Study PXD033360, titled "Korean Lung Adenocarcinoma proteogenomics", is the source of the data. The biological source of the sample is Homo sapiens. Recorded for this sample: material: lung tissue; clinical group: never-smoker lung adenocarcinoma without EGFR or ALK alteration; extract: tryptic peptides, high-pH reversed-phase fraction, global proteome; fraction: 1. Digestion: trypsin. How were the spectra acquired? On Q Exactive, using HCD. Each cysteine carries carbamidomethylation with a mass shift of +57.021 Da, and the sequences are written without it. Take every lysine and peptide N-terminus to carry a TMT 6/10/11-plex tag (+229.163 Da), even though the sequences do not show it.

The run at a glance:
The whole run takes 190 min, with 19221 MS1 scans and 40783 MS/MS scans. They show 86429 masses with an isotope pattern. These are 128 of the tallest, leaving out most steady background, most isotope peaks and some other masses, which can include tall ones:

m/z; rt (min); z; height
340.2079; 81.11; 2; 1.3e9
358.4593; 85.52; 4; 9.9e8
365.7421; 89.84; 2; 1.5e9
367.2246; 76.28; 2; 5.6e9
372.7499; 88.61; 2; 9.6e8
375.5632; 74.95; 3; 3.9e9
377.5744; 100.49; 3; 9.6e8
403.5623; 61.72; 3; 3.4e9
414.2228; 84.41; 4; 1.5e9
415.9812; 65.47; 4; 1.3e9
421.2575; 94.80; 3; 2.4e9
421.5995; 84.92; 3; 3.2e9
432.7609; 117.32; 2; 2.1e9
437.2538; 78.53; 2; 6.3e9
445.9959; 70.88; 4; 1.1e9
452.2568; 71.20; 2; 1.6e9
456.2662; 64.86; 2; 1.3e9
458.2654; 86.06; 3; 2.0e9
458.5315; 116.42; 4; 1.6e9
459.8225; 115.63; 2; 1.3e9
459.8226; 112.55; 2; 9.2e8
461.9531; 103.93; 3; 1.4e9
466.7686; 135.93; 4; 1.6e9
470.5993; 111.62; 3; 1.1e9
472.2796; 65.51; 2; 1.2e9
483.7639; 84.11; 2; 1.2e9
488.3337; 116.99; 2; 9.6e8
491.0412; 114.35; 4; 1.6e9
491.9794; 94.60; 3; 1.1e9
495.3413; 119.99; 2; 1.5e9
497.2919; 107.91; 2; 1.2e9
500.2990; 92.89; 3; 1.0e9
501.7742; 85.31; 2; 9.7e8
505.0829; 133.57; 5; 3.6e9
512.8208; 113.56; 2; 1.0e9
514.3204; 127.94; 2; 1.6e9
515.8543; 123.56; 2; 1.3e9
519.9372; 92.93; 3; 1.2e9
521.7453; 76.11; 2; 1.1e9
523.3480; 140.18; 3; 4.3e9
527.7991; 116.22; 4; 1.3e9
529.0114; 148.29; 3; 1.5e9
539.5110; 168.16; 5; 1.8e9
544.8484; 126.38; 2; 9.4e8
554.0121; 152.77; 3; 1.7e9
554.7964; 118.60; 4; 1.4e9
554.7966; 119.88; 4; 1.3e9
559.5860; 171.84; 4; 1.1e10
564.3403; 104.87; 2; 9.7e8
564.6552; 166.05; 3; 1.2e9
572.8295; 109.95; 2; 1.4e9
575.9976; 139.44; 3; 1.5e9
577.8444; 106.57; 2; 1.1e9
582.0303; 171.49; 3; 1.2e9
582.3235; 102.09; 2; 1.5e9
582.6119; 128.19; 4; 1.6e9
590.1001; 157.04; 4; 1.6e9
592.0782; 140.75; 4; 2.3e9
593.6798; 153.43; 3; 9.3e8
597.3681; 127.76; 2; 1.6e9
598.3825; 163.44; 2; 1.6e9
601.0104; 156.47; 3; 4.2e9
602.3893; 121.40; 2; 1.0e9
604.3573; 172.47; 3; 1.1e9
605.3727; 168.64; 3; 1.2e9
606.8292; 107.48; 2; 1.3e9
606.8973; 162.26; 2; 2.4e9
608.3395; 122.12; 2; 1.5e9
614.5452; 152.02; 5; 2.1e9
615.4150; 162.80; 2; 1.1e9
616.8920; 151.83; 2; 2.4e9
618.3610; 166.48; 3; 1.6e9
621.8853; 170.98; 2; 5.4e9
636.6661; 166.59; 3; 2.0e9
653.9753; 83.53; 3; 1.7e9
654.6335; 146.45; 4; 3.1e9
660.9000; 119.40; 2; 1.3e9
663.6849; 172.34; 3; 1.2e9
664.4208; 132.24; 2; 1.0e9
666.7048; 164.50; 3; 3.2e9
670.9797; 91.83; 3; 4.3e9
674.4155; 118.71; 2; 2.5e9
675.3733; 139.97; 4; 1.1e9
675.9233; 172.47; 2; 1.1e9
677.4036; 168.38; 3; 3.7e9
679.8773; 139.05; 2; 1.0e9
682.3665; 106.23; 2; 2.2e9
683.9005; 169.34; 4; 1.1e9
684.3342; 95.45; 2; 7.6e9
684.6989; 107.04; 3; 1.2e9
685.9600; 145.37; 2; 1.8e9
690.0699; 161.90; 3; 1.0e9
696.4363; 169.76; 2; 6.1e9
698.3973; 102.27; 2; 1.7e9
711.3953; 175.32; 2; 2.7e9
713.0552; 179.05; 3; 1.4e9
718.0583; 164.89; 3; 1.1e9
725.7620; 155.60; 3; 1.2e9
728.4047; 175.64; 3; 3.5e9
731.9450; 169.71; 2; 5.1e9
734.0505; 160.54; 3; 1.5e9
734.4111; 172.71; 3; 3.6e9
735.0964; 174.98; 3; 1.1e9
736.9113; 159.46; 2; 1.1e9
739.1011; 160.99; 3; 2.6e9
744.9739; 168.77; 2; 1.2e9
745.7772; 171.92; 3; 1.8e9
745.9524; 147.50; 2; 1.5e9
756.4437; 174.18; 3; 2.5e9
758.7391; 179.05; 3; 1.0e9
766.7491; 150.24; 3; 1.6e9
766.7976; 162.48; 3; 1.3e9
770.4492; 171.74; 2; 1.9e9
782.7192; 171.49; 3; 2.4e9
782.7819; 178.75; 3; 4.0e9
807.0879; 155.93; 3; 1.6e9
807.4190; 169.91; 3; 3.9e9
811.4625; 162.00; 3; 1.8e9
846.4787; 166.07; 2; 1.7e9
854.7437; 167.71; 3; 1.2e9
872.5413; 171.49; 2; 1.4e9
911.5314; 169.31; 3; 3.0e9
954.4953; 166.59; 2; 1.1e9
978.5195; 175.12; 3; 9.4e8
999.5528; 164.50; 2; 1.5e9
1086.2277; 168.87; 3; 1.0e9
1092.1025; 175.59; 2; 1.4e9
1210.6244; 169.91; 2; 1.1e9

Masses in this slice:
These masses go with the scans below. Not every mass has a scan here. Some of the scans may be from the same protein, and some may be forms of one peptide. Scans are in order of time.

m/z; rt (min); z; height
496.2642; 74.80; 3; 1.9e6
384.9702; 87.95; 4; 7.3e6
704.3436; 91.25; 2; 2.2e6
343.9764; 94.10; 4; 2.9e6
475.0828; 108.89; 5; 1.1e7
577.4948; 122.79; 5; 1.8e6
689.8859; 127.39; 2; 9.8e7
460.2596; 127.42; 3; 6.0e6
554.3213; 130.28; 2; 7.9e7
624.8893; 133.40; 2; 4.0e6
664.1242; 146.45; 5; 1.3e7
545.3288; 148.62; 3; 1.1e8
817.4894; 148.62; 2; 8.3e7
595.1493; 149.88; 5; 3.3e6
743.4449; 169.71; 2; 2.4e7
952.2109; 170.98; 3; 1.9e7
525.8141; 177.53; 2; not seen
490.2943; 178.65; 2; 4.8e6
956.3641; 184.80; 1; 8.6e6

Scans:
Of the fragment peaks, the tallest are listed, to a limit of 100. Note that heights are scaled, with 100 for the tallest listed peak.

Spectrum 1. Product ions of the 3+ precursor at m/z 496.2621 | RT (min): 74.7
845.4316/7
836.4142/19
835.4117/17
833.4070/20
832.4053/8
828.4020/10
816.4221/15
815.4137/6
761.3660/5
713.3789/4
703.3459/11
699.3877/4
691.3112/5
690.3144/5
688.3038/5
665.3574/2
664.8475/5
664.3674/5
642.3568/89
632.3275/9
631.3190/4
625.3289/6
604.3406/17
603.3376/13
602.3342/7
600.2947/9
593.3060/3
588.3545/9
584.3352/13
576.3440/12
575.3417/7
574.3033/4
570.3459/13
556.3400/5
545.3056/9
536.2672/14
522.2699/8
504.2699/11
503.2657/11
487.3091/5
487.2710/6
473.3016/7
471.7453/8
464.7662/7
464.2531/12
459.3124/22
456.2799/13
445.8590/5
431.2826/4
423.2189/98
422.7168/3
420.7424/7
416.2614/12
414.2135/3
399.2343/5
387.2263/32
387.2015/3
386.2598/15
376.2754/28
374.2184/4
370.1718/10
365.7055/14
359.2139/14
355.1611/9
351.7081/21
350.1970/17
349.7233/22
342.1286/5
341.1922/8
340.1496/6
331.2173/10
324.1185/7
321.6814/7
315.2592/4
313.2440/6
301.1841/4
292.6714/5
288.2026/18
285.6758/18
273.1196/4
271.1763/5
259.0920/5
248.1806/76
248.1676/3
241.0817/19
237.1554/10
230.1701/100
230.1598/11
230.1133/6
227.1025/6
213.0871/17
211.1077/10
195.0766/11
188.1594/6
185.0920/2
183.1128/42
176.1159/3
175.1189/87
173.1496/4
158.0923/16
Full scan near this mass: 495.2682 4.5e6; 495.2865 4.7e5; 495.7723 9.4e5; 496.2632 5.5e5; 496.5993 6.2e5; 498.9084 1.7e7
Possible peptides:
1) SRQEDPEQLR [0.90]
From: Transcription initiation factor TFIID subunit 4 (TAF4, O00268)
Fragment ions:
- y1-17, 158.0923
- y1, 175.1189
- tag ion, 230.1701
- b2(2+), 237.1554
- y2-17, 271.1763
- y2, 288.2026
- b3-17(2+), 292.6714
- b3(2+), 301.1841
- y5(2+), 321.6814
- int(EDP-18), 324.1185
- int(EDP), 342.1286
- int(PEQ), 355.1611
- b4(2+), 365.7055
- y3-17, 399.2343
- b5-18(2+), 414.2135
- y3, 416.2614
- b5(2+), 423.2189
- b2-17, 456.2799
- b6(2+), 471.7453
- b2, 473.3016
- b7(2+), 536.2672
- y4, 545.3056
- b3-17, 584.3352
- b8(2+), 600.2947
- y5-17, 625.3289
- y5, 642.3568
- b4-17, 713.3789
- b5-17, 828.4020
- b5, 845.4316

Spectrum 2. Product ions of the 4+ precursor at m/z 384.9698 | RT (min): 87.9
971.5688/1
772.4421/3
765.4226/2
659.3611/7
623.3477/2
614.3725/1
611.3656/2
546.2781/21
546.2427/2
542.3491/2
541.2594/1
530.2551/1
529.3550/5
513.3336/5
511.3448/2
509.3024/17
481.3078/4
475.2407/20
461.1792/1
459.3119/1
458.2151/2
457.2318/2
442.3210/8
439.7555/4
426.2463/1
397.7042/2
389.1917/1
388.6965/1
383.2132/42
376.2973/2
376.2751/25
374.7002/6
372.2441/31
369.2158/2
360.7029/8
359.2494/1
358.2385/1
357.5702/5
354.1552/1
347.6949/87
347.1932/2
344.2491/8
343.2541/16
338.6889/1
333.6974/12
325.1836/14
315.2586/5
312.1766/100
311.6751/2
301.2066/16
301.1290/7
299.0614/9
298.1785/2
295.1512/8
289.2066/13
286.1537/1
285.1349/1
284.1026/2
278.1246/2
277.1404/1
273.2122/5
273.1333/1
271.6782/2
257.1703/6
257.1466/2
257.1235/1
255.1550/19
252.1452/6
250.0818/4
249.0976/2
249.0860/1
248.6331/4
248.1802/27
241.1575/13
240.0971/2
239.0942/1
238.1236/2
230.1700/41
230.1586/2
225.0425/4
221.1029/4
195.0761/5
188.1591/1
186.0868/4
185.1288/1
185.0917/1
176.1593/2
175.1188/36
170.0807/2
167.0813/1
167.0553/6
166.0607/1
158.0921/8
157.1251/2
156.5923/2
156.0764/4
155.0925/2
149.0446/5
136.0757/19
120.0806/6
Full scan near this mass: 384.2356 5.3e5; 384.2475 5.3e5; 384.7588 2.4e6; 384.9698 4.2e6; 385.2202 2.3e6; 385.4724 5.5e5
Possible peptides:
1) AAHNAALLAYHR [0.99]
From: Prenylcysteine oxidase 1 (PCYOX1, Q9UHG3)
Fragment ions:
- immonium Y, 136.0757
- y2(2+), 156.5923
- y1-17, 158.0921
- y1, 175.1188
- int(AL), 185.1288
- int(NA), 186.0868
- tag ion, 230.1700
- y3(2+), 238.1236
- b3(2+), 255.1550
- int(NAA), 257.1235
- int(YH-28), 273.1333
- a1, 273.2122
- y2-17, 295.1512
- int(YH), 301.1290
- b1, 301.2066
- y2, 312.1766
- b5-18(2+), 338.6889
- a2, 344.2491
- b5(2+), 347.6949
- b2, 372.2441
- b6-17(2+), 374.7002
- b6(2+), 383.2132
- b7(2+), 439.7555
- y3-18, 457.2318
- y3-17, 458.2151
- y3, 475.2407
- a3, 481.3078
- b3, 509.3024
- y4, 546.2781
- b4, 623.3477
- y5, 659.3611
- b6, 765.4226
- y6, 772.4421

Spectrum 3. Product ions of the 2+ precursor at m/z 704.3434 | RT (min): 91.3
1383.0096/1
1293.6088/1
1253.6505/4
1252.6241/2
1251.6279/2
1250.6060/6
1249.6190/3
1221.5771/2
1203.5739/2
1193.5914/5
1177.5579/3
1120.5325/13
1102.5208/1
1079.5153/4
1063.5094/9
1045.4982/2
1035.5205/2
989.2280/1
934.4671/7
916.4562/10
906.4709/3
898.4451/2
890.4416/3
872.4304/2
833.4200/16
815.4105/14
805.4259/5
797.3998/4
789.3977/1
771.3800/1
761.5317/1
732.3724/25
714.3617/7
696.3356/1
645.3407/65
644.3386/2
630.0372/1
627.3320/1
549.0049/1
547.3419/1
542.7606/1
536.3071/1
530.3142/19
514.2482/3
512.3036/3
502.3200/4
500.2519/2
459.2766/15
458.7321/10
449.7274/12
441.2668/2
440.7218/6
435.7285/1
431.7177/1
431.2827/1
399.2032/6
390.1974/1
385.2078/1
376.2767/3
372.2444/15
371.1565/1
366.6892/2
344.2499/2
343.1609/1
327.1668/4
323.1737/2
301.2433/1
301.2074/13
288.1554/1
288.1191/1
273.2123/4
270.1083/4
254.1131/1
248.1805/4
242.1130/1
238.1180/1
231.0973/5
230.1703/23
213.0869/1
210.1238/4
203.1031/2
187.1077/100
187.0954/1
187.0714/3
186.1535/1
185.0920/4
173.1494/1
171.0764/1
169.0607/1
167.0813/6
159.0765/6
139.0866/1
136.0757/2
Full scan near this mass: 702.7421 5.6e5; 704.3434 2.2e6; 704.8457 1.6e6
Possible peptides:
1) AASADSTTEGTPA [0.99]
From: Core histone macro-H2A.1 (MACROH2A1, O75367)
Fragment ions:
- int(AS), 159.0765
- int(TT-18), 185.0920
- int(AD), 187.0714
- y2, 187.1077
- int(TT), 203.1031
- int(TE-18), 213.0869
- tag ion, 230.1703
- int(TE), 231.0973
- int(TEG-18), 270.1083
- a1, 273.2123
- int(TEG), 288.1191
- y3, 288.1554
- b1, 301.2074
- y4-18, 327.1668
- a2, 344.2499
- b2, 372.2444
- a3, 431.2827
- b3-18, 441.2668
- b3, 459.2766
- a4, 502.3200
- b4-18, 512.3036
- b4, 530.3142
- b5-18, 627.3320
- b5, 645.3407
- b6-18, 714.3617
- b6, 732.3724
- a7, 805.4259
- b7-18, 815.4105
- b7, 833.4200
- a8, 906.4709
- b8-18, 916.4562
- b8, 934.4671
- a9, 1035.5205
- b9-18, 1045.4982
- b9, 1063.5094
- b10-18, 1102.5208
- b10, 1120.5325
- a11, 1193.5914
- b11-18, 1203.5739
- b11, 1221.5771

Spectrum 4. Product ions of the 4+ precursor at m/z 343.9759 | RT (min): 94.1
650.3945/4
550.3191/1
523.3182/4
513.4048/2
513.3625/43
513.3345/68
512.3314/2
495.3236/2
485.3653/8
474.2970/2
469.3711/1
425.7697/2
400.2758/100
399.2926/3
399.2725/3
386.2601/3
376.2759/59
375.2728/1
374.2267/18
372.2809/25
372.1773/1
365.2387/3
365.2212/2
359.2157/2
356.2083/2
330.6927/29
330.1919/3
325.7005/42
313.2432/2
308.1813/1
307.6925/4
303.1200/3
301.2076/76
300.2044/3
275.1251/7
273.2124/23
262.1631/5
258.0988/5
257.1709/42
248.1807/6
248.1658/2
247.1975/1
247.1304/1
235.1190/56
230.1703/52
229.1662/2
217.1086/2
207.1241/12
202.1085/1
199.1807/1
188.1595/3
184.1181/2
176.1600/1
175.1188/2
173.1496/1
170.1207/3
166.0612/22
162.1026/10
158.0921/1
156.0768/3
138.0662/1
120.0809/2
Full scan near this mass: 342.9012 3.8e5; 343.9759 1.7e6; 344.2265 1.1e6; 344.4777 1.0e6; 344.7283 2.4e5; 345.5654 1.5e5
Possible peptides:
1) AVLIPHHK [0.99]
From: SEC23-interacting protein (SEC23IP, Q9Y6Y8)
Fragment ions:
- int(PH-28), 207.1241
- tag ion, 230.1703
- int(PH), 235.1190
- int(HH-28), 247.1304
- y2(2+), 257.1709
- a1, 273.2124
- int(HH), 275.1251
- b1, 301.2076
- y3(2+), 325.7005
- int(PHH), 372.1773
- a2, 372.2809
- y4(2+), 374.2267
- y1, 376.2759
- b2, 400.2758
- a3, 485.3653
- y2-18, 495.3236
- y2, 513.3345
- b3, 513.3625
- y3, 650.3945

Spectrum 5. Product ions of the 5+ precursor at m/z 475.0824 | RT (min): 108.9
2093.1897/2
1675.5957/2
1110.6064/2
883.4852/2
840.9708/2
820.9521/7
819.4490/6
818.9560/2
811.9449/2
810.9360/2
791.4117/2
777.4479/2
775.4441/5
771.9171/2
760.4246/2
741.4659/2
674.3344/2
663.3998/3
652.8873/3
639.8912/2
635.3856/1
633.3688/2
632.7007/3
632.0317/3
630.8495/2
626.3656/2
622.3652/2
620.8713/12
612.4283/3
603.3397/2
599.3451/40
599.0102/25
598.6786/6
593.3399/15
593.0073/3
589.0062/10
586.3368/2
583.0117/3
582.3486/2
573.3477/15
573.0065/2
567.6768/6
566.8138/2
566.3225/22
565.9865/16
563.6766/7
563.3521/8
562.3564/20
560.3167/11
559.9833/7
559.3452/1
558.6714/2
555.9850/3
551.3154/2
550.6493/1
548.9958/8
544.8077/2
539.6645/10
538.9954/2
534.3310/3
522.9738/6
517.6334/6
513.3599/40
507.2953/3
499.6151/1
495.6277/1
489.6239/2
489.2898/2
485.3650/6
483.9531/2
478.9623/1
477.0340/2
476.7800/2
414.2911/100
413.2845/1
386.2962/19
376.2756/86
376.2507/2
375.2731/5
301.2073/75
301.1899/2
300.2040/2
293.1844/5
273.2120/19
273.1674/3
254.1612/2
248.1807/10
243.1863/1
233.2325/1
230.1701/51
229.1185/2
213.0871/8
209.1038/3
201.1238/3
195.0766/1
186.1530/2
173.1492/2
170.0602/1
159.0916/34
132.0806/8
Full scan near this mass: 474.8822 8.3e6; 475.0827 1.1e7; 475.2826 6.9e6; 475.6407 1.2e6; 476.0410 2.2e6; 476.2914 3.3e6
Possible peptides:
1) ALVVEM(ox)SRPRPLNTWK [0.90]
From: RNA-binding protein 14 (RBM14, Q96PK6)
Fragment ions:
- immonium W, 159.0916
- int(VE-28), 201.1238
- int(VE), 229.1185
- tag ion, 230.1701
- int(RP), 254.1612
- y2-17(2+), 273.1674
- a1, 273.2120
- b1, 301.2073
- y1, 376.2756
- a2, 386.2962
- b2, 414.2911
- a3, 485.3650
- b3, 513.3599
- y2, 562.3564
- b8(2+), 566.3225
- b4, 612.4283
- y8(2+), 620.8713
- y3, 663.3998
- b5, 741.4659
- y4-17, 760.4246
- y4, 777.4479

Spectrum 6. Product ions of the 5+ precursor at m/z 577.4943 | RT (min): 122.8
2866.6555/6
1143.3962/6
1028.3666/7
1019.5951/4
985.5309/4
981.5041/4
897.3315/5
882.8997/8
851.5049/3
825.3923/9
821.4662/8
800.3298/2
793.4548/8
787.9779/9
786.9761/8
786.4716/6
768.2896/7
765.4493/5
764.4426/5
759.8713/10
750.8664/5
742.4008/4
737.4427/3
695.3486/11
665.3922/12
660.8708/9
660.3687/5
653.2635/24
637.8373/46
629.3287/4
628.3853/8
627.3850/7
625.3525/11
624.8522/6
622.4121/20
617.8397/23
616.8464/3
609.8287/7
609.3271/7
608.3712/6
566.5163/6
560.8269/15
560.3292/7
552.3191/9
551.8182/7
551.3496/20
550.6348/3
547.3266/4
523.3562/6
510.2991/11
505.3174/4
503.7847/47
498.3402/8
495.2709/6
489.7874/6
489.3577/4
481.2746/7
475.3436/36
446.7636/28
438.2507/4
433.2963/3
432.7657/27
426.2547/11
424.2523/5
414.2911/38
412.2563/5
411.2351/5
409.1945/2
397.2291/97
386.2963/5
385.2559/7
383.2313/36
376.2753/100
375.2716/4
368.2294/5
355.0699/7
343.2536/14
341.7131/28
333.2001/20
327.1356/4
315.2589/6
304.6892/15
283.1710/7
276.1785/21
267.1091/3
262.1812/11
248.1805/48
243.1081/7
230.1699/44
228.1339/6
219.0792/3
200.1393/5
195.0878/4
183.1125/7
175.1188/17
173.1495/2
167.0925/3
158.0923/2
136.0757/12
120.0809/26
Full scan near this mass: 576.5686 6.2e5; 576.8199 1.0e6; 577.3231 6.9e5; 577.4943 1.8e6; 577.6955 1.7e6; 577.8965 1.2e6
Possible peptides:
1) LAHGGQVNLDMEDHRDEDFVK [0.99]
From: NSFL1 cofactor p47 (NSFL1C, Q9UNZ2)
Fragment ions:
- immonium F, 120.0809
- int(HG-28), 167.0925
- int(HG), 195.0878
- int(QV-28), 200.1393
- int(QV), 228.1339
- tag ion, 230.1699
- int(GGQ), 243.1081
- b3(2+), 276.1785
- b4(2+), 304.6892
- a1, 315.2589
- b5(2+), 333.2001
- b1, 343.2536
- y1, 376.2753
- a2, 386.2963
- b6(2+), 397.2291
- int(DHR), 409.1945
- b2, 414.2911
- b7-17(2+), 438.2507
- b7(2+), 446.7636
- y2, 475.3436
- b8-17(2+), 495.2709
- b8(2+), 503.7847
- a3, 523.3562
- b3, 551.3496
- b9-17(2+), 551.8182
- b9-17(2+)+i, 552.3191
- b9(2+), 560.3292
- b4, 608.3712
- b10-17(2+), 609.3271
- b10-17(2+)+i, 609.8287
- b10(2+), 617.8397
- y3, 622.4121
- y8-17(2+), 629.3287
- y8(2+), 637.8373
- b5, 665.3922
- y9(2+), 695.3486
- y4, 737.4427
- y10-18(2+), 750.8664
- y10(2+), 759.8713
- b6, 793.4548
- y11(2+), 825.3923
- y12(2+), 882.8997
- y6, 981.5041

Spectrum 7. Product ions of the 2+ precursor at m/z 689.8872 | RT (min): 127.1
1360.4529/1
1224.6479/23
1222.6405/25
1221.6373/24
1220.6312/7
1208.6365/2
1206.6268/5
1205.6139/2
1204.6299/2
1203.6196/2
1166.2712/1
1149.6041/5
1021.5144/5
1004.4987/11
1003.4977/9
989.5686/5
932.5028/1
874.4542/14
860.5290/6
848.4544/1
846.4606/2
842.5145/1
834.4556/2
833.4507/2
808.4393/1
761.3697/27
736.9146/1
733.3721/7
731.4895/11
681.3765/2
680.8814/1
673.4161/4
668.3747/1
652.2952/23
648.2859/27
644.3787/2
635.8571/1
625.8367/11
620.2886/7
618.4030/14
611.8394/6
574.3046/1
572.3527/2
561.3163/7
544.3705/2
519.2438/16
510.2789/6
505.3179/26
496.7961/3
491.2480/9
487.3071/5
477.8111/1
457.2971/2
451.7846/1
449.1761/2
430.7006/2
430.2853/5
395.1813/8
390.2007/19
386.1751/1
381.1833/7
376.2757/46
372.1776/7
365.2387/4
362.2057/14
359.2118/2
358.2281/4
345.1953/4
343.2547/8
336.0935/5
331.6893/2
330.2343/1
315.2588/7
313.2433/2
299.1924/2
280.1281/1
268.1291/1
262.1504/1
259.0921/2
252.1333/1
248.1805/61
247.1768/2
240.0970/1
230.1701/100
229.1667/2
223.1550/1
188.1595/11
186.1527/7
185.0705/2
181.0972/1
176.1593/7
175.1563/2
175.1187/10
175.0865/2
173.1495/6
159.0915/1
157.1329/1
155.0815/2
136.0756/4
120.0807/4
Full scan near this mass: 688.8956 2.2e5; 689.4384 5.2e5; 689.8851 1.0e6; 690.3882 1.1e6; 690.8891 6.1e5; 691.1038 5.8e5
Possible peptides:
1) CEELLEK [0.80]
2) CEELIEK [0.20]
The sequence fits with Ile and with Leu.
From: Core histone macro-H2A.1 (MACROH2A1, O75367) (or a close relative)
Fragment ions under the best match:
- tag ion, 230.1701
- a1, 362.2057
- int(EEL), 372.1776
- y1, 376.2757
- b1, 390.2007
- y2-18, 487.3071
- a2, 491.2480
- y2, 505.3179
- b2, 519.2438
- y3, 618.4030
- a3, 620.2886
- b3, 648.2859
- p-18(2+), 680.8814
- p-17(2+), 681.3765
- y4, 731.4895
- a4, 733.3721
- b4, 761.3697
- y5-18, 842.5145
- a5, 846.4606
- y5, 860.5290
- b5, 874.4542
- y6, 989.5686
- b6, 1003.4977
- b6+i, 1004.4987

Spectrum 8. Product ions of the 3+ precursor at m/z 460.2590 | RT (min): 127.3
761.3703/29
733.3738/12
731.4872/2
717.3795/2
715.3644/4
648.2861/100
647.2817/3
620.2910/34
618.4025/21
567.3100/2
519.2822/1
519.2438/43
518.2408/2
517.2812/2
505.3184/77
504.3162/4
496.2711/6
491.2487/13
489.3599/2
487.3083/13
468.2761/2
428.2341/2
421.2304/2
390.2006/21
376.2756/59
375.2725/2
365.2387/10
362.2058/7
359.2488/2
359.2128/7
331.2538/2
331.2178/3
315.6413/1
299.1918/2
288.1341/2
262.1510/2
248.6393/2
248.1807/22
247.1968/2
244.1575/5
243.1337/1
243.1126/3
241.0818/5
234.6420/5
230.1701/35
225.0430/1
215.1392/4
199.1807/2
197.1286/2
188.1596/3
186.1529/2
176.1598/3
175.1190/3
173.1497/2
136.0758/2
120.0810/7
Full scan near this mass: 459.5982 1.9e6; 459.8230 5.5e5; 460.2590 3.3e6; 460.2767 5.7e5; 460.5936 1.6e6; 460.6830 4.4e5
Possible peptides:
1) CEELLEK [0.80]
2) CEELIEK [0.20]
The sequence fits with Ile and with Leu.
From: Core histone macro-H2A.1 (MACROH2A1, O75367) (or a close relative)
Fragment ions under the best match:
- int(EL-28), 215.1392
- tag ion, 230.1701
- int(EL), 243.1337
- y2-18(2+), 244.1575
- y1-17, 359.2488
- a1, 362.2058
- y1, 376.2756
- b1, 390.2006
- y2-18, 487.3083
- a2, 491.2487
- y2, 505.3184
- b2, 519.2438
- y3, 618.4025
- a3, 620.2910
- b3, 648.2861
- y4, 731.4872
- a4, 733.3738
- b4, 761.3703

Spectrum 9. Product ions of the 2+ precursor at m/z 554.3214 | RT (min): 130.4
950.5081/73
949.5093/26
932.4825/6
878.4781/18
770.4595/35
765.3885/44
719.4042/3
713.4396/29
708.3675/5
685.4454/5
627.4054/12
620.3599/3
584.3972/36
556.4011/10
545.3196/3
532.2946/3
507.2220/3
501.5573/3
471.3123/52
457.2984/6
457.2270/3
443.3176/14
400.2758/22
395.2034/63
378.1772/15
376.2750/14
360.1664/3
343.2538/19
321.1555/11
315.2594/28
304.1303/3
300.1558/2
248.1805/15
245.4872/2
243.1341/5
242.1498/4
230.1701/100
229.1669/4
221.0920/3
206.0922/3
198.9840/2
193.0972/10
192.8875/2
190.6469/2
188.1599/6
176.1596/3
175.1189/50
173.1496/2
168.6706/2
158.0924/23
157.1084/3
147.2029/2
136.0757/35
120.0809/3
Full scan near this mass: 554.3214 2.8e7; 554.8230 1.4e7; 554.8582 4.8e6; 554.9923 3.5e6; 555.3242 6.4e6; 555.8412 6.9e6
Possible peptides:
1) IGALEGYR [0.99]
From: Asparagine--tRNA ligase, cytoplasmic (NARS1, O43776)
Fragment ions:
- immonium Y, 136.0757
- y1-18, 157.1084
- y1-17, 158.0924
- y1, 175.1189
- int(GY-28), 193.0972
- int(GY), 221.0920
- tag ion, 230.1701
- int(GAL), 242.1498
- int(LE), 243.1341
- int(LEG), 300.1558
- a1, 315.2594
- y2-17, 321.1555
- b1, 343.2538
- y3-17, 378.1772
- y3, 395.2034
- b2, 400.2758
- a3, 443.3176
- b3, 471.3123
- y4-17, 507.2220
- p-18(2+), 545.3196
- a4, 556.4011
- b4, 584.3972
- a5, 685.4454
- y6, 708.3675
- b5, 713.4396
- y7, 765.3885
- b6, 770.4595

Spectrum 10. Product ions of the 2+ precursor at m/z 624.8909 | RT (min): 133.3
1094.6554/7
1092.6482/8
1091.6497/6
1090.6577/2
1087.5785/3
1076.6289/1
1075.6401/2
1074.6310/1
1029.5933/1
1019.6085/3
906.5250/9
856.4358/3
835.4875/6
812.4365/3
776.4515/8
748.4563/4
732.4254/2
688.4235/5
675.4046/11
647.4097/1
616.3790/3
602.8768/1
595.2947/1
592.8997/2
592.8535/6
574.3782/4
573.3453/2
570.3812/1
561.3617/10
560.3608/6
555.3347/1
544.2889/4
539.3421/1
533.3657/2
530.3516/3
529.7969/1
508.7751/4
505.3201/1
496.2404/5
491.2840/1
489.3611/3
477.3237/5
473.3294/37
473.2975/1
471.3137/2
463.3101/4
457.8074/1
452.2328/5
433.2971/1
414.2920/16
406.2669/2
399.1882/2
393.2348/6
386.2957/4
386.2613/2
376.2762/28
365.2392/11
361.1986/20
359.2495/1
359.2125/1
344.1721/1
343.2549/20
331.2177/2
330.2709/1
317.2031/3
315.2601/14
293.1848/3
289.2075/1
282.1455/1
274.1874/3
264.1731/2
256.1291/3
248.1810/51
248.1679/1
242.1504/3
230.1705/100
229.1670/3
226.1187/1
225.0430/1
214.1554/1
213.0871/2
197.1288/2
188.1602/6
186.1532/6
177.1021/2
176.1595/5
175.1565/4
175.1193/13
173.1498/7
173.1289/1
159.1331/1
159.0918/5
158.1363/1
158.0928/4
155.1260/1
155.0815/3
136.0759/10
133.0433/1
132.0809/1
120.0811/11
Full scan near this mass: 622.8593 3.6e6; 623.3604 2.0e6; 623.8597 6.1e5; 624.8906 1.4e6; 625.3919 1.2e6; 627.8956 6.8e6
Possible peptides:
1) LAFNTPK [0.99]
From: Signal-induced proliferation-associated 1-like protein 1 (SIPA1L1, O43166)
Fragment ions:
- immonium F, 120.0811
- tag ion, 230.1705
- a1, 315.2601
- b1, 343.2549
- y1-17, 359.2495
- y1, 376.2762
- a2, 386.2957
- b2, 414.2920
- y2, 473.3294
- a3, 533.3657
- b3, 561.3617
- y3, 574.3782
- p-17(2+), 616.3790
- a4, 647.4097
- b4, 675.4046
- y4, 688.4235
- a5, 748.4563
- b5, 776.4515
- y5, 835.4875
- y6, 906.5250

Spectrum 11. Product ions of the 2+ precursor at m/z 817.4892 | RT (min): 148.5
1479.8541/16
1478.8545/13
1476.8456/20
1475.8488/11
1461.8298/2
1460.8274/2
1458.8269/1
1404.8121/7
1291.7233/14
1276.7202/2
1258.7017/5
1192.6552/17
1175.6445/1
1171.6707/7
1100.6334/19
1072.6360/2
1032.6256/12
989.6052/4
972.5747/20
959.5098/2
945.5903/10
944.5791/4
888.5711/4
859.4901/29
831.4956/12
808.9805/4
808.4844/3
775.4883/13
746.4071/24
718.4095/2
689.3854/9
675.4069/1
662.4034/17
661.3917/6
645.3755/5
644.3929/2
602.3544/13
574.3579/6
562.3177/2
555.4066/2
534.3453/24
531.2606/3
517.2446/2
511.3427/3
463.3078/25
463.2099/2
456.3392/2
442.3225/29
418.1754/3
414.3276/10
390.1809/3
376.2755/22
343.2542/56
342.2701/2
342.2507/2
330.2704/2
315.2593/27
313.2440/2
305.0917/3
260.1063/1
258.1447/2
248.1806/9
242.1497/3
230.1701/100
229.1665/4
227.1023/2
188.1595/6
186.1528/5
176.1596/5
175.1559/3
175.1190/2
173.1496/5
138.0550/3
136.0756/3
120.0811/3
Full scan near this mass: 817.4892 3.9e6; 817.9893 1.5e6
Possible peptides:
1) LVCSGLLQASK [0.99]
From: Prenylcysteine oxidase 1 (PCYOX1, Q9UHG3)
Fragment ions:
- tag ion, 230.1701
- int(LQ), 242.1497
- int(SGL), 258.1447
- int(VC), 260.1063
- int(CSG), 305.0917
- a1, 315.2593
- b1, 343.2542
- y1, 376.2755
- a2, 414.3276
- int(CSGL), 418.1754
- b2, 442.3225
- y2, 463.3078
- y3, 534.3453
- a3, 574.3579
- b3, 602.3544
- y4-18, 644.3929
- y4-17, 645.3755
- a4, 661.3917
- y4, 662.4034
- b4, 689.3854
- a5, 718.4095
- b5, 746.4071
- y5, 775.4883
- p-18(2+), 808.4844
- p-17(2+), 808.9805
- a6, 831.4956
- b6, 859.4901
- y6, 888.5711
- a7, 944.5791
- y7, 945.5903
- b7, 972.5747
- y8, 1032.6256
- a8, 1072.6360
- b8, 1100.6334
- b9, 1171.6707
- y9, 1192.6552
- b10, 1258.7017
- y10, 1291.7233

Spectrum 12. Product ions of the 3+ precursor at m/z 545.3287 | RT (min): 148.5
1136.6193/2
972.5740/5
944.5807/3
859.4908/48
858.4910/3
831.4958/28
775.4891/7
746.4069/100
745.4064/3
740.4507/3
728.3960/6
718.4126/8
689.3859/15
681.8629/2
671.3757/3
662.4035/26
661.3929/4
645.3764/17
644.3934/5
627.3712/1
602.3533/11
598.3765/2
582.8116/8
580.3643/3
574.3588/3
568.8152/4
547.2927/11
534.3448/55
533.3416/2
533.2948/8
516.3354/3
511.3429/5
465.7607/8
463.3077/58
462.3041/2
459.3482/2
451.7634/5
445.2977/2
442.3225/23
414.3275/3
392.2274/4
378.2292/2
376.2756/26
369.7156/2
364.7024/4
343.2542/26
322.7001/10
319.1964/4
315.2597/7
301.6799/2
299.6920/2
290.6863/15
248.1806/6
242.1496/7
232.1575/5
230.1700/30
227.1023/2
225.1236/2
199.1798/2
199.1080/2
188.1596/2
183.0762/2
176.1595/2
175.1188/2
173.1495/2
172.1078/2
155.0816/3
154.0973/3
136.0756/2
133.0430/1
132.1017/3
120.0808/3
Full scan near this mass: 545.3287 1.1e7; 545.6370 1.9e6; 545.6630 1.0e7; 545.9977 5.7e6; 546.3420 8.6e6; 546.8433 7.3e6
The same neutral mass as scan 11, at another charge and at about the same time. Shared peaks include that scan's b5, b6, b7, y1, y2, y3, y4 and y5.
Possible peptides:
1) LVCSGLLQASK [0.99]
From: Prenylcysteine oxidase 1 (PCYOX1, Q9UHG3)
Fragment ions:
- immonium C(cam), 133.0430
- tag ion, 230.1700
- y2(2+), 232.1575
- int(LQ), 242.1496
- a1, 315.2597
- y4-18(2+), 322.7001
- b1, 343.2542
- y1, 376.2756
- a2, 414.3275
- b2, 442.3225
- y2-18, 445.2977
- y2, 463.3077
- y3-18, 516.3354
- y3, 534.3448
- a3, 574.3588
- b3, 602.3533
- y4-18, 644.3934
- y4-17, 645.3764
- a4, 661.3929
- y4, 662.4035
- b4-18, 671.3757
- b4, 689.3859
- a5, 718.4126
- b5-18, 728.3960
- b5, 746.4069
- y5, 775.4891
- a6, 831.4958
- b6, 859.4908
- a7, 944.5807
- b7, 972.5740

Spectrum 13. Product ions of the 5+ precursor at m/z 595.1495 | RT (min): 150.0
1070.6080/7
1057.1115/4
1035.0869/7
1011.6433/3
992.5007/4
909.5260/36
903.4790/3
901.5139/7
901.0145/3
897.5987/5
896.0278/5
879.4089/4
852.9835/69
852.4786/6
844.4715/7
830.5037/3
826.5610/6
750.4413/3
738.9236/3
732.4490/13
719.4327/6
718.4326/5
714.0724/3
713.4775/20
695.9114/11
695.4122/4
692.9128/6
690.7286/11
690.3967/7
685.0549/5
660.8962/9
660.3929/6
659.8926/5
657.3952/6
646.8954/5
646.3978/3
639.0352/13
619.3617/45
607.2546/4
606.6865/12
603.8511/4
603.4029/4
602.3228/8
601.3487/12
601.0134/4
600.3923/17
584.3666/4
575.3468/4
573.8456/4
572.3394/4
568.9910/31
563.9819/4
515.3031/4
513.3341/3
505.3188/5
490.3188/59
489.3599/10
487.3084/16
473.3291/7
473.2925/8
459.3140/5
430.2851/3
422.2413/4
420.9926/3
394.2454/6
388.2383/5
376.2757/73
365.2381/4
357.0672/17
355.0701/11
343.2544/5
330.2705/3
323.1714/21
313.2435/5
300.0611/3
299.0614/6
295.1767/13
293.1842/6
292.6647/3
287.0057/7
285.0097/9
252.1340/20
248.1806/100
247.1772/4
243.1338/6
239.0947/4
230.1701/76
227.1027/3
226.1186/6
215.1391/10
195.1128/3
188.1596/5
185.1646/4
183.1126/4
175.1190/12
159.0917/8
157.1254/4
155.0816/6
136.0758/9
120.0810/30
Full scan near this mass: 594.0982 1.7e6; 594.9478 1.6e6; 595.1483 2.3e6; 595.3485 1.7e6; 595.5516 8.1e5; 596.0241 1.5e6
Possible peptides:
1) GTVIIIANHGDRIDIPPGAVLENK picked at isotope +1 [0.99]
From: UTP--glucose-1-phosphate uridylyltransferase (UGP2, Q16851)
Fragment ions:
- int(PG), 155.0816
- int(PP), 195.1128
- int(LE-28), 215.1391
- int(PGA), 226.1186
- tag ion, 230.1701
- int(LE), 243.1338
- int(PPG), 252.1340
- int(PPGA), 323.1714
- y1, 376.2757
- b2, 388.2383
- int(PPGAV), 422.2413
- a3, 459.3140
- y2-17, 473.2925
- b3, 487.3084
- y2, 490.3188
- b14(3+), 568.9910
- b4, 600.3923
- y3-18, 601.3487
- b15(3+), 606.6865
- y3, 619.3617
- b16(3+), 639.0352
- b18(3+), 690.3967
- b18(3+)+i, 690.7286
- b5, 713.4775
- b19(3+), 714.0724
- y4, 732.4490
- b12(2+), 738.9236
- b6, 826.5610
- b14-17(2+), 844.4715
- b14(2+), 852.9835
- b7, 897.5987
- b15-17(2+), 901.0145
- b15-17(2+)+i, 901.5139
- b15(2+), 909.5260
- b8, 1011.6433
- b18(2+), 1035.0869
- b19(2+), 1070.6080

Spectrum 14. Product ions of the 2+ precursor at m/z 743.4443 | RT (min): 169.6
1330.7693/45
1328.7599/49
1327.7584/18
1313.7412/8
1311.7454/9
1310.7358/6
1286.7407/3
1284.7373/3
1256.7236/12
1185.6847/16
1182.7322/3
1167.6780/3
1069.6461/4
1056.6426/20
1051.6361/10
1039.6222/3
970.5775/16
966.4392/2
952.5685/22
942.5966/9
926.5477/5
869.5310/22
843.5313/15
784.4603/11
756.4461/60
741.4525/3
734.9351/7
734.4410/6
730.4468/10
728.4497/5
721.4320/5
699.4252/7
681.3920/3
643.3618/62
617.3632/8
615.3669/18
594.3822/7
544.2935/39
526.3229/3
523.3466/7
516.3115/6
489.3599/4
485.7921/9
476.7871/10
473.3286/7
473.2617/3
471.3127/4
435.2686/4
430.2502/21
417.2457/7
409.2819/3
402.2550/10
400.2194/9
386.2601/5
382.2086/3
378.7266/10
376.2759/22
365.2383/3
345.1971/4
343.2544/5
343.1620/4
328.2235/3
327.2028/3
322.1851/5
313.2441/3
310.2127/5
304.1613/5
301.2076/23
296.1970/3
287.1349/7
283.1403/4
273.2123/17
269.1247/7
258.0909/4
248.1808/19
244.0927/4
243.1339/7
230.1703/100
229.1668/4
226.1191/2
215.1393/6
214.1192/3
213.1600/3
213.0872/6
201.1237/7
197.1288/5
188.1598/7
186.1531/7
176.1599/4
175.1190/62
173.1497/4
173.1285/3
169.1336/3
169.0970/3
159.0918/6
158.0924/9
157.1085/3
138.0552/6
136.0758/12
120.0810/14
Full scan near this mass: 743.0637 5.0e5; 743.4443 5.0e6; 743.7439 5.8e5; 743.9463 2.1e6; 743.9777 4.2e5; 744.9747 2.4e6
Possible peptides:
1) AENVLLTVLER [0.99]
From: Protein mab-21-like 4 (MAB21L4, Q08AI8)
Fragment ions:
- y1-18, 157.1085
- y1-17, 158.0924
- int(TV-28), 173.1285
- y1, 175.1190
- int(LT-18), 197.1288
- int(TV), 201.1237
- int(VL), 213.1600
- int(NV), 214.1192
- int(LT), 215.1393
- tag ion, 230.1703
- int(LE), 243.1339
- int(EN), 244.0927
- a1, 273.2123
- y2-17, 287.1349
- b1, 301.2076
- y2, 304.1613
- int(LLT-18), 310.2127
- int(NVL), 327.2028
- int(LLT), 328.2235
- int(ENV), 343.1620
- y3-17, 400.2194
- a2, 402.2550
- y3, 417.2457
- b2, 430.2502
- y4, 516.3115
- b3, 544.2935
- a4, 615.3669
- y5, 617.3632
- b4, 643.3618
- a5, 728.4497
- y6, 730.4468
- p-18(2+), 734.4410
- p-17(2+), 734.9351
- b5, 756.4461
- y7, 843.5313
- b6, 869.5310
- y8, 942.5966
- b7-18, 952.5685
- b7, 970.5775
- y9-17, 1039.6222
- b8-18, 1051.6361
- y9, 1056.6426
- b8, 1069.6461
- y10-18, 1167.6780
- b9, 1182.7322
- y10, 1185.6847

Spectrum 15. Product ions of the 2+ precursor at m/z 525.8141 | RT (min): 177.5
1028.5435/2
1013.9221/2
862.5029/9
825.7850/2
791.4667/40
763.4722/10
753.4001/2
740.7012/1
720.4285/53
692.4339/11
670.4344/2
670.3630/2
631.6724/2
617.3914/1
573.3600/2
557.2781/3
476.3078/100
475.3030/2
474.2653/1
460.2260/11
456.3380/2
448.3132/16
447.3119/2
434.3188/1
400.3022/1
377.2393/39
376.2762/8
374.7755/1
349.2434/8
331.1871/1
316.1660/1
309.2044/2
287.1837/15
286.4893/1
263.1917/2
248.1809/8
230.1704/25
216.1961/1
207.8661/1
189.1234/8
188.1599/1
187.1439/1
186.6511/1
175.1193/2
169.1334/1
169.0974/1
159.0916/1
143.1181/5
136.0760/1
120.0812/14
Possible peptides:
1) FVPFAAVA [0.98]
From: Sideroflexin-1 (SFXN1, Q9H9B4) (or a close relative)
Fragment ions:
- immonium F, 120.0812
- y2, 189.1234
- tag ion, 230.1704
- int(PFA), 316.1660
- a1, 349.2434
- b1, 377.2393
- a2, 448.3132
- b2, 476.3078
- b3, 573.3600
- a4, 692.4339
- b4, 720.4285
- a5, 763.4722
- b5, 791.4667
- b6, 862.5029

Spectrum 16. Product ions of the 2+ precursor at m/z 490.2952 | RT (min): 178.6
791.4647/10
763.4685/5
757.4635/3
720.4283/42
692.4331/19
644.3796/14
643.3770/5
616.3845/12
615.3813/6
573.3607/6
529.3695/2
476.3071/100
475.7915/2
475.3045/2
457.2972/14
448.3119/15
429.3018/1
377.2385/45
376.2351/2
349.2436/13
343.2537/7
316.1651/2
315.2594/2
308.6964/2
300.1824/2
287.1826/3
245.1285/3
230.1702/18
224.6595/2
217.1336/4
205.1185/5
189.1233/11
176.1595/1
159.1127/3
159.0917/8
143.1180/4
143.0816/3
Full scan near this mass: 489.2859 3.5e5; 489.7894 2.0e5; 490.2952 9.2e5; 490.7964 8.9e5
Compared with scan 15, the neutral mass is about 71.04 Da lighter. Shared peaks include that scan's b1, b2, b3, b4 and b5.
Possible peptides:
1) FVPFAAV [0.95]
From: Sideroflexin-1 (SFXN1, Q9H9B4) (or a close relative)
Fragment ions:
- int(AA), 143.0816
- y2, 189.1233
- int(PF-28), 217.1336
- tag ion, 230.1702
- int(PF), 245.1285
- int(PFA), 316.1651
- a1, 349.2436
- b1, 377.2385
- a2, 448.3119
- b2, 476.3071
- b3, 573.3607
- a4, 692.4331
- b4, 720.4283
- a5, 763.4685
- b5, 791.4647

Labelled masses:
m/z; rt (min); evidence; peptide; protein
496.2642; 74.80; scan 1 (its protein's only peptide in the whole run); SRQEDPEQLR; TAF4 (rests on one peptide)
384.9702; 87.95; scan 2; AAHNAALLAYHR; PCYOX1
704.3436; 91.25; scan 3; AASADSTTEGTPA; MACROH2A1
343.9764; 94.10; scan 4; AVLIPHHK; SEC23IP
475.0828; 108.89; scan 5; ALVVEM(ox)SRPRPLNTWK; RBM14
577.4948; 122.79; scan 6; LAHGGQVNLDMEDHRDEDFVK; NSFL1C
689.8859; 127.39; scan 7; CEELLEK (I or L uncertain); MACROH2A1 (or a close relative)
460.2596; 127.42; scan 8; CEELLEK (I or L uncertain); MACROH2A1 (or a close relative)
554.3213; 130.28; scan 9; IGALEGYR; NARS1
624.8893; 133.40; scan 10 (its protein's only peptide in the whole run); LAFNTPK; SIPA1L1 (rests on one peptide)
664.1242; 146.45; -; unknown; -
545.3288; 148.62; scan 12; LVCSGLLQASK; PCYOX1
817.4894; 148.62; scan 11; LVCSGLLQASK; PCYOX1
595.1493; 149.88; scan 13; GTVIIIANHGDRIDIPPGAVLENK picked at isotope +1; UGP2
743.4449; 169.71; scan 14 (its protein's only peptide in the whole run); AENVLLTVLER; MAB21L4 (rests on one peptide)
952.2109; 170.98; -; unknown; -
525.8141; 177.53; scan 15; FVPFAAVA; SFXN1 (or a close relative)
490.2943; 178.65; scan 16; FVPFAAV; SFXN1 (or a close relative)
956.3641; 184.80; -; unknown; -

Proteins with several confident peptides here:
- Scans 2, 11 and 12: 2 peptides of Prenylcysteine oxidase 1 (PCYOX1, Q9UHG3). These scans cover residues 256-266 and 473-484 of its 505 residues.
- Scans 3, 7 and 8: 2 peptides of Core histone macro-H2A.1 (MACROH2A1, O75367). These scans cover residues 168-180 and 283-289 of its 369 residues. 1 of the peptides could also come from a close relative.
- Scans 15 and 16: 2 peptides of Sideroflexin-1 (SFXN1, Q9H9B4). These scans cover residues 179-186 of its 322 residues. Each could also come from a close relative.